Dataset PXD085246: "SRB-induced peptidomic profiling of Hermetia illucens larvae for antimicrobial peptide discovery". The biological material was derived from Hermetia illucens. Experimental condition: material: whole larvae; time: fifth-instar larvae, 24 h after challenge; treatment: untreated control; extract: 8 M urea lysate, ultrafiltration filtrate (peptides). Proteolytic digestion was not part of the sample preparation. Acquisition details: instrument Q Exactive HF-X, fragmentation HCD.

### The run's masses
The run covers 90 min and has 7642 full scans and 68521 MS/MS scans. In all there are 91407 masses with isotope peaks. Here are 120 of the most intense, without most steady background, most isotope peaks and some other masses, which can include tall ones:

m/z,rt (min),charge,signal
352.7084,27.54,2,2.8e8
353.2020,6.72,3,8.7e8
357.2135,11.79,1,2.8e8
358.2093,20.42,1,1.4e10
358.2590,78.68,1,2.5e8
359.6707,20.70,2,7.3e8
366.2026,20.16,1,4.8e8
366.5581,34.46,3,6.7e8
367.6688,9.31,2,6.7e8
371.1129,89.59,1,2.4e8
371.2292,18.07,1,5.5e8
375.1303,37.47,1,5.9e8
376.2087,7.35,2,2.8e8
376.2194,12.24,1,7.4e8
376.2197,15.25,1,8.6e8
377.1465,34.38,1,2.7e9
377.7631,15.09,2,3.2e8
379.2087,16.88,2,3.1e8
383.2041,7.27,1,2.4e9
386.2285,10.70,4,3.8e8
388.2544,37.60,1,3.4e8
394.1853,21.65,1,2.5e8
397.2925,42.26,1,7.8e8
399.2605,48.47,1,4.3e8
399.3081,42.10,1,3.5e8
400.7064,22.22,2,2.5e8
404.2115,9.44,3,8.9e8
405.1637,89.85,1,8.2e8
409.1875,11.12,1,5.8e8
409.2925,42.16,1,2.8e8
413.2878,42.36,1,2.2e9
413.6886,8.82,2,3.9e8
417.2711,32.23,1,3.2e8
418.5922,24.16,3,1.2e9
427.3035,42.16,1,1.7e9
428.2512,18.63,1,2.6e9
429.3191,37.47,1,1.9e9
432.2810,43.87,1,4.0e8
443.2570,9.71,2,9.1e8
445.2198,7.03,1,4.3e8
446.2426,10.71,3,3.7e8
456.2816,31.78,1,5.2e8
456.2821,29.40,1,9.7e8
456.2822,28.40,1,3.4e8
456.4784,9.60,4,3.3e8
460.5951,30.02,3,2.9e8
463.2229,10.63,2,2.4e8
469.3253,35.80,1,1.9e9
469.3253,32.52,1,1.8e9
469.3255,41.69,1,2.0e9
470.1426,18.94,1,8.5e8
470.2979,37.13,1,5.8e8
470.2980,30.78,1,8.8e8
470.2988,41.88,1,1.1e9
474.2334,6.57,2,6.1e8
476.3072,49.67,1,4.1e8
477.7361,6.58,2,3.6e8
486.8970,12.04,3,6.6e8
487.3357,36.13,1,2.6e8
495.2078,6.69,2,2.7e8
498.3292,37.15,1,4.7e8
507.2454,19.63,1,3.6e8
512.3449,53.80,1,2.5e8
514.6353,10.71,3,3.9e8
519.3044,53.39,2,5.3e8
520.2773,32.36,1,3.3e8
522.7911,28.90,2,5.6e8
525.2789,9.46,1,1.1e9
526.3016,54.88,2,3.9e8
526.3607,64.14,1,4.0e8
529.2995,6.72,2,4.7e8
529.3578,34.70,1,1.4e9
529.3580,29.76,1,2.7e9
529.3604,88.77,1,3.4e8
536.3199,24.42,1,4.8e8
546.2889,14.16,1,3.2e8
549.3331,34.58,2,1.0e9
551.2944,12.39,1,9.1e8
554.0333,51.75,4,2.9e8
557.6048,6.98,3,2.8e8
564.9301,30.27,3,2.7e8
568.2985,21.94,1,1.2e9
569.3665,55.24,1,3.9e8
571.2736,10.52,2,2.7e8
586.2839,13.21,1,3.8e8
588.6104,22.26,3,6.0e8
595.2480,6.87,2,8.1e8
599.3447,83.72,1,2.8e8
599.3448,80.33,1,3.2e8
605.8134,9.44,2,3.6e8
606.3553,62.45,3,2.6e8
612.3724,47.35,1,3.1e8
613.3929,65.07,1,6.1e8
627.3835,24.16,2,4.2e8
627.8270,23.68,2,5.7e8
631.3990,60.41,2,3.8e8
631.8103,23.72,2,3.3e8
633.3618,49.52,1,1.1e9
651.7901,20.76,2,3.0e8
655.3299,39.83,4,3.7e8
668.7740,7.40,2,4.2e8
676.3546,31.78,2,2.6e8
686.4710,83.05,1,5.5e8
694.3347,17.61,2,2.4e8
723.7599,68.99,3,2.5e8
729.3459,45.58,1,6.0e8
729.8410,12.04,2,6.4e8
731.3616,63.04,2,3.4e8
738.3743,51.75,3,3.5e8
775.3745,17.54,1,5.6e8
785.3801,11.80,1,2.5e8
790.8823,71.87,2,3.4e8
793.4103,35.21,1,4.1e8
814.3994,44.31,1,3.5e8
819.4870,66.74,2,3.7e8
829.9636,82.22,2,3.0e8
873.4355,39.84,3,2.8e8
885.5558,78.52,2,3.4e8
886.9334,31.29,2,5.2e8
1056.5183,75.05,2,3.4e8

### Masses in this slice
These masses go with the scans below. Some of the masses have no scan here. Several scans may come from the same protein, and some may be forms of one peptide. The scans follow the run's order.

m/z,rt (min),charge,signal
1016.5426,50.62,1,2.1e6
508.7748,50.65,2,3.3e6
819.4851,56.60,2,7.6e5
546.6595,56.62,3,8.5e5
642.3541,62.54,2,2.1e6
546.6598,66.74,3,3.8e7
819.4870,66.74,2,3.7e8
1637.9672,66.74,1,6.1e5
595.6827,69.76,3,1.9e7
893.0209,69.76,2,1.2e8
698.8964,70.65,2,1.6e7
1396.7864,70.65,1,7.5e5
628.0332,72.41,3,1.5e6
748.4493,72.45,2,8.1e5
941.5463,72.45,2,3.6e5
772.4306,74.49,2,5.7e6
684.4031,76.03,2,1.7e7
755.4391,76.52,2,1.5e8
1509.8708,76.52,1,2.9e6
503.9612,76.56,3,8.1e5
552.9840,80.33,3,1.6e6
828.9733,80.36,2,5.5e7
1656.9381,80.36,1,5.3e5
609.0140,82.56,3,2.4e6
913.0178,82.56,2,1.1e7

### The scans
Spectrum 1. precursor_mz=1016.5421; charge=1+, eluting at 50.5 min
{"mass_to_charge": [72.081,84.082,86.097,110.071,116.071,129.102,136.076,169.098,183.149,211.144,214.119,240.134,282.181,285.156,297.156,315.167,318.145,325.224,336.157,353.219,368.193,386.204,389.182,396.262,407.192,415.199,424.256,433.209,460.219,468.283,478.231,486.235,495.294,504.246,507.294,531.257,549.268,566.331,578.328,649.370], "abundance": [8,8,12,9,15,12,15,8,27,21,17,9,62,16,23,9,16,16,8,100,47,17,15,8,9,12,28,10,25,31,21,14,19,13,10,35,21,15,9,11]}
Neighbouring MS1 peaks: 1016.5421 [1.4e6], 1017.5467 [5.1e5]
What each peak is: y4-H2O = 353.219, internal-API = 282.181, b6-H2O = 531.257, y5 = 468.283, b5-H2O = 460.219, b6 = 549.268, b5 = 478.231, b3 = 214.119, internal-AYT-H2O = 318.145, Y immonium = 136.076, y1 = 116.071, L/I immonium = 86.097, internal-YTAP = 433.209, y3-H2O = 240.134, internal-AAYT = 407.192, y2-H2O = 169.098, internal-AYT = 336.157
Interpretation: AAAYTAPIAAP
Assignment confidence: strong
From: Cuticle protein 16.5 (HERILL_LOCUS5703, A0A7R8YRB6)

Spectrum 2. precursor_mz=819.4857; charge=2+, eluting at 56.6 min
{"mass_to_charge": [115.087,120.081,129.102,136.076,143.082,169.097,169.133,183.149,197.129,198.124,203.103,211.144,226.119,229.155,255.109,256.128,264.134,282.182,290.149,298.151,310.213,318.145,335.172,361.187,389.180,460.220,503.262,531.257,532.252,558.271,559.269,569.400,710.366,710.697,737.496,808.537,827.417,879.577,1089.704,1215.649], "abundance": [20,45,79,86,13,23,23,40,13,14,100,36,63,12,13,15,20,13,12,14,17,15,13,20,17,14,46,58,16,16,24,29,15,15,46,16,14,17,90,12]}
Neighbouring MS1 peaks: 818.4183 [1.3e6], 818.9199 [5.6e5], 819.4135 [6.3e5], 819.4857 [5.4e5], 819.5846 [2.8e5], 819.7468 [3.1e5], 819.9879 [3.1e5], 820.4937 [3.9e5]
What each peak is: y11 = 1089.704, Y immonium = 136.076, y1-H2O = 129.102, b6-H2O = 531.257, y7 = 737.496, y5 = 569.400, a2 = 115.087, y9 = 879.577, internal-PVL = 310.213, y8 = 808.537, b5-H2O = 460.220, internal-API = 282.182, b2 = 143.082
Interpretation: AAAYTAPIAAPAPVLLK
Assignment confidence: strong
From: Cuticle protein 16.5 (HERILL_LOCUS5703, A0A7R8YRB6)

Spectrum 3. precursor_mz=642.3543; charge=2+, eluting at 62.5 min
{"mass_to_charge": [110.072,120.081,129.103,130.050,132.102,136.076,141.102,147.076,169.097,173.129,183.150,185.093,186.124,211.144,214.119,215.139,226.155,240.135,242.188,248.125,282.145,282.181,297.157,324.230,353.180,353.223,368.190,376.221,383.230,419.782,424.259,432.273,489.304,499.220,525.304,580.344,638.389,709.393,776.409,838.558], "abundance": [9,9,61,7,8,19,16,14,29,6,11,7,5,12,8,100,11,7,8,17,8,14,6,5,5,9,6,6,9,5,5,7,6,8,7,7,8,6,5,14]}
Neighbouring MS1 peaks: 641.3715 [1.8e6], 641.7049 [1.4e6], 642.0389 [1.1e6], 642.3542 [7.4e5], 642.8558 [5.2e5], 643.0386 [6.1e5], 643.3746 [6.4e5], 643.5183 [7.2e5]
Against scan 2, this peptide measures about 354.26 Da lighter. Moved by the same mass: that scan's y5 to 215.139 (y2 here), y7 to 383.230 (y4 here), y9 to 525.304 (y6 here).
What each peak is: y2 = 215.139, Y immonium = 136.076, internal-API = 282.181, y4 = 383.230, b3 = 214.119, y7 = 638.389, internal-AAP = 240.135, y6 = 525.304, a3 = 186.124
Interpretation: AAAYTAPIAAPAPV
Assignment confidence: strong
From: Cuticle protein 16.5 (HERILL_LOCUS5703, A0A7R8YRB6)

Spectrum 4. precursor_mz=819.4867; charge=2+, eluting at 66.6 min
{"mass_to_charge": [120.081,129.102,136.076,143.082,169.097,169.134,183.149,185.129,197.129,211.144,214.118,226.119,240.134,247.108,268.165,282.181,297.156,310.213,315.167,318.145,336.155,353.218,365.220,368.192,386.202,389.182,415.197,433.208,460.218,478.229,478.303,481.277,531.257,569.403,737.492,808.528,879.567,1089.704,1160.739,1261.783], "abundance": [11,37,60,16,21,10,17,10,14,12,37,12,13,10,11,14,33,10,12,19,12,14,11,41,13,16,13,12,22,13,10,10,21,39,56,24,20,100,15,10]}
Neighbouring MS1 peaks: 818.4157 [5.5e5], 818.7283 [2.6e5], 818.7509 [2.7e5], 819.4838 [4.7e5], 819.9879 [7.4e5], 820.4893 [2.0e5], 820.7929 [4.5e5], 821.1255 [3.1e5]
Same precursor as scan 2, but 10 min later. Recurring here: that scan's b2, y5, y7, y8, y9 and y11.
What each peak is: y11 = 1089.704, Y immonium = 136.076, y7 = 737.492, y5 = 569.403, b3 = 214.118, y1-H2O = 129.102, y8 = 808.528, b5-H2O = 460.218, b6-H2O = 531.257, internal-AP = 169.097, y9 = 879.567, internal-AYT-H2O = 318.145, internal-PI-CO = 183.149, b2 = 143.082, y12 = 1160.739, internal-API = 282.181, internal-APIA = 353.218, internal-PV = 197.129, internal-AAP = 240.134, b5 = 478.229, internal-AYT = 336.155, internal-PI = 211.144, internal-YTAP = 433.208, internal-PAPV = 365.220, internal-APV = 268.165, internal-PAPVL = 478.303, internal-IA = 185.129, internal-PV-CO = 169.134, internal-PVL = 310.213, y13 = 1261.783
Interpretation: AAAYTAPIAAPAPVLLK
Assignment confidence: very strong
From: Cuticle protein 16.5 (HERILL_LOCUS5703, A0A7R8YRB6)

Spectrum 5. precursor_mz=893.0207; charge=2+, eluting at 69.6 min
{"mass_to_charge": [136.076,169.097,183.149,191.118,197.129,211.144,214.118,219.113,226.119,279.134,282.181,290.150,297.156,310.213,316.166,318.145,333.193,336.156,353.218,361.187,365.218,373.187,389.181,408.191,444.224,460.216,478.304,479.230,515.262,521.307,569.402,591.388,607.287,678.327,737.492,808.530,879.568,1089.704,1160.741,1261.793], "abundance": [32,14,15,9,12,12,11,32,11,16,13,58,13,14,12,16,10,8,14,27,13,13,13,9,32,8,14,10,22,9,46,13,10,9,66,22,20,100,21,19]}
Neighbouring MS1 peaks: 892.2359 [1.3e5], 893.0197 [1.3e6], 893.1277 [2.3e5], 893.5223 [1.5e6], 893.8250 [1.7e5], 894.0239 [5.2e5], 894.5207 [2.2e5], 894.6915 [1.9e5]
Relative to scan 4, this peptide measures about 147.07 Da heavier. Shared peaks include scan 4's y5, y7, y8, y9, y11, y12 and y13. Shifted by that mass: that scan's b2 to 290.150 (b3 here), b3 to 361.187 (b4 here).
What each peak is: y11 = 1089.704, y7 = 737.492, b3 = 290.150, y5 = 569.402, b2 = 219.113, Y immonium = 136.076, b4 = 361.187, y8 = 808.530, y12 = 1160.741, y9 = 879.568, y13 = 1261.793, internal-AYT-H2O = 318.145, internal-PI-CO = 183.149, internal-AP = 169.097, internal-PAPVL = 478.304, internal-APIA = 353.218, internal-PVL = 310.213, internal-PAPV = 365.218, internal-API = 282.181, internal-PAPVLL = 591.388, internal-PV = 197.129, internal-PI = 211.144, internal-AAA = 214.118, a4 = 333.193, b6-H2O = 607.287, a2 = 191.118, internal-PIAAPA = 521.307, b7-H2O = 678.327, internal-AYT = 336.156
Interpretation: FAAAYTAPIAAPAPVLLK
Assignment confidence: very strong
From: Cuticle protein 16.5 (HERILL_LOCUS5703, A0A7R8YRB6)

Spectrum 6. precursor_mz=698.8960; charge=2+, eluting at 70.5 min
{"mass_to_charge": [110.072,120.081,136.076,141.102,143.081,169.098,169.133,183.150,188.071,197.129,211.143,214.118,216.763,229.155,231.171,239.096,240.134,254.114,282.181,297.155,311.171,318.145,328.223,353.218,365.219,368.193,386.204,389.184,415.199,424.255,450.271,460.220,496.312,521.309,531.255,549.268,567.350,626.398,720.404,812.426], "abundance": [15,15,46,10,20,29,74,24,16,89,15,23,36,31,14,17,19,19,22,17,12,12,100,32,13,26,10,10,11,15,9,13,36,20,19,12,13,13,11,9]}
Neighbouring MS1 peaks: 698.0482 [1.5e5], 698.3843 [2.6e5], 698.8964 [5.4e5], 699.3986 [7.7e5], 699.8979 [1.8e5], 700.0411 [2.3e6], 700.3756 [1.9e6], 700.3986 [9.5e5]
Against scan 3, this peptide measures about 113.08 Da heavier. Recurring here: that scan's b3. Shifted by that mass: that scan's y2 to 328.223 (y3 here), y4 to 496.312 (y5 here).
What each peak is: y3 = 328.223, Y immonium = 136.076, y5 = 496.312, internal-APIA = 353.218, b3 = 214.118, internal-API = 282.181, b2 = 143.081, internal-PIAAPA = 521.309, b6-H2O = 531.255, internal-AAP = 240.134, y2 = 231.171, internal-PAPV = 365.219, b5-H2O = 460.220, y6 = 567.350, b6 = 549.268, internal-AAPA = 311.171, internal-PIAAP = 450.271, b9-H2O = 812.426
Interpretation: AAAYTAPIAAPAPVL
Assignment confidence: very strong
From: Cuticle protein 16.5 (HERILL_LOCUS5703, A0A7R8YRB6)

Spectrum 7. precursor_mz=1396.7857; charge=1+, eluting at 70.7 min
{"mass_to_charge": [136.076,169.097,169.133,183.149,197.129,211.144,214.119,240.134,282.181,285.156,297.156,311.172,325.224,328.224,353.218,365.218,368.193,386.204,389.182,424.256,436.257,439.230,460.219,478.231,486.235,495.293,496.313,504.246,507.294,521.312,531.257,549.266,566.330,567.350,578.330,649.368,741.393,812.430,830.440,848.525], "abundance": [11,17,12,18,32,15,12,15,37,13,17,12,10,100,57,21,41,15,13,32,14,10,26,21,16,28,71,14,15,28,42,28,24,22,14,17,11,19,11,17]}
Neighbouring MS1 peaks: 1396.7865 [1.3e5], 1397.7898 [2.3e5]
Same neutral mass as scan 6, at another charge and at about the same time. Recurring here: that scan's b3, b6, y3, y5 and y6.
What each peak is: y3 = 328.224, y5 = 496.313, internal-APIA = 353.218, internal-API = 282.181, internal-PIAAPA = 521.312, b6 = 549.266, y6 = 567.350, b5 = 478.231, internal-PAPV = 365.218, b9-H2O = 812.430, y9 = 848.525, internal-AAP = 240.134, internal-AAPA = 311.172, b3 = 214.119, Y immonium = 136.076, b9 = 830.440, b8-H2O = 741.393
Interpretation: AAAYTAPIAAPAPVL
Assignment confidence: strong
From: Cuticle protein 16.5 (HERILL_LOCUS5703, A0A7R8YRB6)

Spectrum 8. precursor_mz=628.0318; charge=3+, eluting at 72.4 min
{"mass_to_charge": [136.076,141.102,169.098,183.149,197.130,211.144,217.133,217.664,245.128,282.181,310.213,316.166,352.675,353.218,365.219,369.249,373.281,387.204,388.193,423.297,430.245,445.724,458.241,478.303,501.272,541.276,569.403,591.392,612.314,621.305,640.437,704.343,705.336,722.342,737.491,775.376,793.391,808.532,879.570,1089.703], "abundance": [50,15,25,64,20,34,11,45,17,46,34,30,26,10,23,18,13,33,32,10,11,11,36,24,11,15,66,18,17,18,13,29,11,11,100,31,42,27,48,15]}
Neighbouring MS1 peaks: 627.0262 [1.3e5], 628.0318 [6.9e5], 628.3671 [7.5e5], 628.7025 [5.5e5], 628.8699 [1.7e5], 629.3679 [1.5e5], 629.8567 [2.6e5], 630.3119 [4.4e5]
Relative to scan 5, the neutral mass is about 97.05 Da heavier. Recurring here: scan 5's y5, y7, y8, y9 and y11. Shifted by that mass: scan 5's b2 to 316.166 (b3 here), b3 to 387.204 (b4 here), b4 to 458.241 (b5 here).
What each peak is: y7 = 737.491, y5 = 569.403, internal-PI-CO = 183.149, Y immonium = 136.076, y9 = 879.570, internal-API = 282.181, b8 = 793.391, b5 = 458.241, internal-PVL = 310.213, internal-PI = 211.144, b4 = 387.204, b8-H2O = 775.376, b3 = 316.166, b7-H2O = 704.343, y8 = 808.532, internal-AP = 169.098, internal-PAPVL = 478.303, internal-PAPV = 365.219, internal-PV = 197.130, b6 = 621.305, y7++ = 369.249, b2 = 245.128, internal-AP-CO = 141.102, y11 = 1089.703, y6 = 640.437, y3 = 373.281, a2 = 217.133, a5 = 430.245, b7 = 722.342, internal-PVLL = 423.297, internal-APIA = 353.218
Interpretation: PFAAAYTAPIAAPAPVLLK
Assignment confidence: very strong
From: Cuticle protein 16.5 (HERILL_LOCUS5703, A0A7R8YRB6)

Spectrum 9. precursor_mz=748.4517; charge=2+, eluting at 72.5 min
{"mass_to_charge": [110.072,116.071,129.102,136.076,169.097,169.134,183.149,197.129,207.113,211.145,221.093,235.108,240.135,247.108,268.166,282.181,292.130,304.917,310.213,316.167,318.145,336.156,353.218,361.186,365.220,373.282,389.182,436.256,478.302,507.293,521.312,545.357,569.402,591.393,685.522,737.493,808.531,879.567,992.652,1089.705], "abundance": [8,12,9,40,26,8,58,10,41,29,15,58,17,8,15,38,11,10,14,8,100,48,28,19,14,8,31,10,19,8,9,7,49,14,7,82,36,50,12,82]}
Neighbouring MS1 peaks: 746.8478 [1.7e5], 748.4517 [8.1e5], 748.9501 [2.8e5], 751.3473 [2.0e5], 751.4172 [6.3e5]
Relative to scan 2, this peptide measures about 142.07 Da lighter. Shared peaks include scan 2's y5, y7, y8, y9 and y11.
What each peak is: b3-H2O = 318.145, y11 = 1089.705, y7 = 737.493, b2 = 235.108, internal-PI-CO = 183.149, y9 = 879.567, y5 = 569.402, b3 = 336.156, a2 = 207.113, Y immonium = 136.076, internal-API = 282.181, y8 = 808.531, b4-H2O = 389.182, internal-PI = 211.145, internal-APIA = 353.218, internal-AP = 169.097, internal-PAPVL = 478.302, internal-AAP = 240.135, internal-APV = 268.166, internal-PAPV = 365.220, internal-PVL = 310.213, y10 = 992.652, internal-PV = 197.129, y1-H2O = 129.102, internal-PIAAPA = 521.312, internal-PV-CO = 169.134, y3 = 373.282, y11++ = 545.357
Interpretation: AYTAPIAAPAPVLLK
Assignment confidence: very strong
From: Cuticle protein 16.5 (HERILL_LOCUS5703, A0A7R8YRB6)

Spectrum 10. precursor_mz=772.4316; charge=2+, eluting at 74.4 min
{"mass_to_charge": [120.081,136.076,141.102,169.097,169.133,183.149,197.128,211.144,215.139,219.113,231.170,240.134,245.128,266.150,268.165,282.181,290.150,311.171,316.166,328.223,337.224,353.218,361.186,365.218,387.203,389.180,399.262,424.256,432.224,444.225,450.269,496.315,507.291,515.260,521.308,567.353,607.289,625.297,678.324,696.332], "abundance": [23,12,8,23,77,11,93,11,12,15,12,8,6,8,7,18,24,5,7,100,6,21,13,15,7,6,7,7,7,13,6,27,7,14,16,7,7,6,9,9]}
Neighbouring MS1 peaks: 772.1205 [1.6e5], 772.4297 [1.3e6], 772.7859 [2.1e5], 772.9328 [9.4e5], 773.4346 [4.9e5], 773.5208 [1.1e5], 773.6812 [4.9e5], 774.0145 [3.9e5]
Relative to scan 7, this peptide measures about 147.07 Da heavier. Recurring here: that scan's y3, y5 and y6. Moved by the same mass: that scan's b3 to 361.186 (b4 here), b5 to 625.297 (b6 here), b6 to 696.332 (b7 here).
What each peak is: y3 = 328.223, y5 = 496.315, b3 = 290.150, F immonium = 120.081, internal-APIA = 353.218, internal-API = 282.181, internal-PIAAPA = 521.308, internal-PAPV = 365.218, b2 = 219.113, b4 = 361.186, y2 = 231.170, Y immonium = 136.076, b7-H2O = 678.324, b7 = 696.332, internal-AAP = 240.134, internal-PAP = 266.150, y6 = 567.353, b6-H2O = 607.289, internal-APV = 268.165, y4 = 399.262, b6 = 625.297, internal-PIAAP = 450.269, internal-AAPA = 311.171
Interpretation: FAAAYTAPIAAPAPVL
Assignment confidence: very strong
From: Cuticle protein 16.5 (HERILL_LOCUS5703, A0A7R8YRB6)

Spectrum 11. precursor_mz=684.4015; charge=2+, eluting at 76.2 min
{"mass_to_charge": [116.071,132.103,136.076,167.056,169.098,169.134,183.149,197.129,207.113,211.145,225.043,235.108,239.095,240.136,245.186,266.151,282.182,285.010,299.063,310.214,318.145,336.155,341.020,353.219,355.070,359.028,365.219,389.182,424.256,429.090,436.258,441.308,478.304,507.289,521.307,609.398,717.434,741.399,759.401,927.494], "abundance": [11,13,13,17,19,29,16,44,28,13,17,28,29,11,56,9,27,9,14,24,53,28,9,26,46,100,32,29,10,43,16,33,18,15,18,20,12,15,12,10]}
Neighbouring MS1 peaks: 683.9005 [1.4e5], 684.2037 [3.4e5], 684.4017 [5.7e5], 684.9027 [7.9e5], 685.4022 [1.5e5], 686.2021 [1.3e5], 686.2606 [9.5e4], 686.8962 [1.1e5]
Compared with scan 9, the neutral mass is about 128.10 Da lighter. The peaks in common include that scan's b2 and b3. Shifted by that mass: that scan's y3 to 245.186 (y2 here), y5 to 441.308 (y4 here), y7 to 609.398 (y6 here).
What each peak is: y2 = 245.186, b3-H2O = 318.145, y4 = 441.308, internal-PAPV = 365.219, b4-H2O = 389.182, a2 = 207.113, b2 = 235.108, b3 = 336.155, internal-API = 282.182, internal-APIA = 353.219, internal-PVL = 310.214, y6 = 609.398, internal-PAPVL = 478.304, internal-PIAAPA = 521.307, b8-H2O = 741.399, y1 = 132.103, Y immonium = 136.076, b8 = 759.401, internal-AAP = 240.136, b10 = 927.494, internal-PAP = 266.151
Interpretation: AYTAPIAAPAPVLL
Assignment confidence: strong
From: Cuticle protein 16.5 (HERILL_LOCUS5703, A0A7R8YRB6)

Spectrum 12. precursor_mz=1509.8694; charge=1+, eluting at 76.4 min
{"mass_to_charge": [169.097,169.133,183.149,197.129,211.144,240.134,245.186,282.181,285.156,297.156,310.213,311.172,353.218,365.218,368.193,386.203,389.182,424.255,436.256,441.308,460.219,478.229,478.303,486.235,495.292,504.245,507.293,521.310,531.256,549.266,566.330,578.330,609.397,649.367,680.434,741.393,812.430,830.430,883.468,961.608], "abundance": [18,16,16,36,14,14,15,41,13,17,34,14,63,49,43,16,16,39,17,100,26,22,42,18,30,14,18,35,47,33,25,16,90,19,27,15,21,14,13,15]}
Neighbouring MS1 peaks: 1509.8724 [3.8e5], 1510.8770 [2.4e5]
Relative to scan 7, this peptide measures about 113.08 Da heavier. The peaks in common include that scan's b5 and b6. Moved by the same mass: that scan's y3 to 441.308 (y4 here), y5 to 609.397 (y6 here), y6 to 680.434 (y7 here), y9 to 961.608 (y10 here).
What each peak is: y4 = 441.308, y6 = 609.397, internal-APIA = 353.218, internal-PAPV = 365.218, internal-PAPVL = 478.303, internal-API = 282.181, internal-PIAAPA = 521.310, internal-PVL = 310.213, b6 = 549.266, y7 = 680.434, b5 = 478.229, b9-H2O = 812.430, y10 = 961.608, y2 = 245.186, b8-H2O = 741.393, internal-AAP = 240.134, internal-AAPA = 311.172, b10-H2O = 883.468
Interpretation: AAAYTAPIAAPAPVLL
Assignment confidence: strong
From: Cuticle protein 16.5 (HERILL_LOCUS5703, A0A7R8YRB6)

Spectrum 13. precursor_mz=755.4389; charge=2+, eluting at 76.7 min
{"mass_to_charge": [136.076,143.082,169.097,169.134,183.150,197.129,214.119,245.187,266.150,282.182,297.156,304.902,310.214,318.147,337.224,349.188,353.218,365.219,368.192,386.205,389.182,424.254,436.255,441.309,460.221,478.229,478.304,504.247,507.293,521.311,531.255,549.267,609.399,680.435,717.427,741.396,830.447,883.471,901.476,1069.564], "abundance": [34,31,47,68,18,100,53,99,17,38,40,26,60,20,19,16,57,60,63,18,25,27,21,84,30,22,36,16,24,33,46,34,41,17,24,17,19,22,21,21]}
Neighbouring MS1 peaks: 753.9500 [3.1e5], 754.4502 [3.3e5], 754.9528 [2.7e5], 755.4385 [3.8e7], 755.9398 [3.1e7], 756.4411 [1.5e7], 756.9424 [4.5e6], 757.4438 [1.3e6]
The same neutral mass as scan 12, in a different charge state and at about the same time. Recurring here: that scan's b5, b6, y2, y4, y6 and y7.
What each peak is: internal-PV = 197.129, y2 = 245.187, y4 = 441.309, internal-PV-CO = 169.134, internal-PVL = 310.214, internal-PAPV = 365.219, internal-APIA = 353.218, b3 = 214.119, internal-AP = 169.097, b6-H2O = 531.255, y6 = 609.399, internal-API = 282.182, internal-PAPVL = 478.304, Y immonium = 136.076, b6 = 549.267, internal-PIAAPA = 521.311, b2 = 143.082, b5-H2O = 460.221, b5 = 478.229, b10-H2O = 883.471, b10 = 901.476, b12 = 1069.564, b9 = 830.447, internal-PAP = 266.150, y7 = 680.435, b8-H2O = 741.396
Interpretation: AAAYTAPIAAPAPVLL
Assignment confidence: very strong
From: Cuticle protein 16.5 (HERILL_LOCUS5703, A0A7R8YRB6)

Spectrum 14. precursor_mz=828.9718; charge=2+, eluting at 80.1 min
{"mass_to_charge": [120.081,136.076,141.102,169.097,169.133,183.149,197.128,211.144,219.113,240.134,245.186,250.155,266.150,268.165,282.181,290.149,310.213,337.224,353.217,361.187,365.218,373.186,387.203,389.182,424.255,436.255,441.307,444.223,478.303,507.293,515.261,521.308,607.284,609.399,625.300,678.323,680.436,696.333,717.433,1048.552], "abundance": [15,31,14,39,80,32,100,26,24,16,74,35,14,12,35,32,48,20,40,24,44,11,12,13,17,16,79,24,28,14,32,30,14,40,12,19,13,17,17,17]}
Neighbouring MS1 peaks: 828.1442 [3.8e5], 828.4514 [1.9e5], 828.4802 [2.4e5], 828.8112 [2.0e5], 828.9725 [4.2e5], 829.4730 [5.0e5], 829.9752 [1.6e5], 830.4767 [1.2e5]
Compared with scan 10, this peptide measures about 113.08 Da heavier. Shared peaks include scan 10's b2, b3, b4, b6 and b7. Moved by the same mass: scan 10's y3 to 441.307 (y4 here), y5 to 609.399 (y6 here), y6 to 680.436 (y7 here).
What each peak is: y4 = 441.307, y2 = 245.186, internal-PVL = 310.213, internal-PAPV = 365.218, internal-APIA = 353.217, y6 = 609.399, internal-API = 282.181, b3 = 290.149, Y immonium = 136.076, internal-PIAAPA = 521.308, internal-PAPVL = 478.303, b4 = 361.187, b2 = 219.113, b7-H2O = 678.323, b7 = 696.333, b11 = 1048.552, internal-AAP = 240.134, F immonium = 120.081, b6-H2O = 607.284, internal-PAP = 266.150, y7 = 680.436, internal-APV = 268.165, b6 = 625.300
Interpretation: FAAAYTAPIAAPAPVLL
Assignment confidence: very strong
From: Cuticle protein 16.5 (HERILL_LOCUS5703, A0A7R8YRB6)

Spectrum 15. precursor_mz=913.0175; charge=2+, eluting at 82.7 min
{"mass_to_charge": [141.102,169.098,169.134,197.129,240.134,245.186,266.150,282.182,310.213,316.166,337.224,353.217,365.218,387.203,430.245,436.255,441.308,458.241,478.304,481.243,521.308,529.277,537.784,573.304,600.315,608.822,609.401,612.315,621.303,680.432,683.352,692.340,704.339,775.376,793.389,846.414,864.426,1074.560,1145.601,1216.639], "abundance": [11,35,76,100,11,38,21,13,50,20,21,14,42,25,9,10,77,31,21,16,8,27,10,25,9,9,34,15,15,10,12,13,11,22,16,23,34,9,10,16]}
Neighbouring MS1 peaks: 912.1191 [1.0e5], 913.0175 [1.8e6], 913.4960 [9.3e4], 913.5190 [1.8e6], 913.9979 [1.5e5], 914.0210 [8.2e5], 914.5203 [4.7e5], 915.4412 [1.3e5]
Relative to scan 14, the neutral mass is about 168.09 Da heavier. Shared peaks include that scan's y2, y4, y6 and y7. Shifted by that mass: that scan's b2 to 387.203 (b4 here), b3 to 458.241 (b5 here), b4 to 529.277 (b6 here), b6 to 793.389 (b8 here), b7 to 864.426 (b9 here).
What each peak is: internal-PV = 197.129, y4 = 441.308, internal-PV-CO = 169.134, internal-PVL = 310.213, internal-PAPV = 365.218, y2 = 245.186, b2 = 169.098, y6 = 609.401, b9 = 864.426, b5 = 458.241, b6 = 529.277, b4 = 387.203, b9-H2O = 846.414, b8-H2O = 775.376, internal-PAP = 266.150, internal-PAPVL = 478.304, b3 = 316.166, b8 = 793.389, b13 = 1216.639, internal-PFAAAY = 621.303, internal-APIA = 353.217, b7 = 692.340, internal-API = 282.182, a2 = 141.102, internal-AAP = 240.134, y7 = 680.432, b12 = 1145.601, a5 = 430.245, b11 = 1074.560, internal-PIAAPA = 521.308
Interpretation: APFAAAYTAPIAAPAPVLL
Assignment confidence: very strong
From: Cuticle protein 16.5 (HERILL_LOCUS5703, A0A7R8YRB6)

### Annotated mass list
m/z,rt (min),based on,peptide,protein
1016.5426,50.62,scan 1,AAAYTAPIAAP,Cuticle protein 16.5 (A0A7R8YRB6)
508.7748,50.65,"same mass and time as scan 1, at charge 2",AAAYTAPIAAP,Cuticle protein 16.5 (A0A7R8YRB6)
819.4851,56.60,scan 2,AAAYTAPIAAPAPVLLK,Cuticle protein 16.5 (A0A7R8YRB6)
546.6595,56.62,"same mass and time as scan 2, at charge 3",AAAYTAPIAAPAPVLLK,Cuticle protein 16.5 (A0A7R8YRB6)
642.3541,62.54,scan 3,AAAYTAPIAAPAPV,Cuticle protein 16.5 (A0A7R8YRB6)
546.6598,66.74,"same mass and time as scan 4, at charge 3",AAAYTAPIAAPAPVLLK,Cuticle protein 16.5 (A0A7R8YRB6)
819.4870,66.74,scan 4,AAAYTAPIAAPAPVLLK,Cuticle protein 16.5 (A0A7R8YRB6)
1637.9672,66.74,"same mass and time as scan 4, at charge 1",AAAYTAPIAAPAPVLLK,Cuticle protein 16.5 (A0A7R8YRB6)
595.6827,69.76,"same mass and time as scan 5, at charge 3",FAAAYTAPIAAPAPVLLK,Cuticle protein 16.5 (A0A7R8YRB6)
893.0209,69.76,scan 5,FAAAYTAPIAAPAPVLLK,Cuticle protein 16.5 (A0A7R8YRB6)
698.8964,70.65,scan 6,AAAYTAPIAAPAPVL,Cuticle protein 16.5 (A0A7R8YRB6)
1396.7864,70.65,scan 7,AAAYTAPIAAPAPVL,Cuticle protein 16.5 (A0A7R8YRB6)
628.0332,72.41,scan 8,PFAAAYTAPIAAPAPVLLK,Cuticle protein 16.5 (A0A7R8YRB6)
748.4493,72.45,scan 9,AYTAPIAAPAPVLLK,Cuticle protein 16.5 (A0A7R8YRB6)
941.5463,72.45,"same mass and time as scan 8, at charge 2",PFAAAYTAPIAAPAPVLLK,Cuticle protein 16.5 (A0A7R8YRB6)
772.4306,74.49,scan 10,FAAAYTAPIAAPAPVL,Cuticle protein 16.5 (A0A7R8YRB6)
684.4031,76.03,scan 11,AYTAPIAAPAPVLL,Cuticle protein 16.5 (A0A7R8YRB6)
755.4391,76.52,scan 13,AAAYTAPIAAPAPVLL,Cuticle protein 16.5 (A0A7R8YRB6)
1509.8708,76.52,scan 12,AAAYTAPIAAPAPVLL,Cuticle protein 16.5 (A0A7R8YRB6)
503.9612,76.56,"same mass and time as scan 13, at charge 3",AAAYTAPIAAPAPVLL,Cuticle protein 16.5 (A0A7R8YRB6)
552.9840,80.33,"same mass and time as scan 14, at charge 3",FAAAYTAPIAAPAPVLL,Cuticle protein 16.5 (A0A7R8YRB6)
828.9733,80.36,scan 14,FAAAYTAPIAAPAPVLL,Cuticle protein 16.5 (A0A7R8YRB6)
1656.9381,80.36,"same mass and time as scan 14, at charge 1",FAAAYTAPIAAPAPVLL,Cuticle protein 16.5 (A0A7R8YRB6)
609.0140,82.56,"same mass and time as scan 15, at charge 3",APFAAAYTAPIAAPAPVLL,Cuticle protein 16.5 (A0A7R8YRB6)
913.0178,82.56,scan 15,APFAAAYTAPIAAPAPVLL,Cuticle protein 16.5 (A0A7R8YRB6)

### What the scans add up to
- Scans 1, 2, 3, 4, 5, 6, 7, 8, 9, 10, 11, 12, 13, 14 and 15: 12 peptides of Cuticle protein 16.5 (HERILL_LOCUS5703, A0A7R8YRB6). These scans cover residues 110-129 of its 129 residues.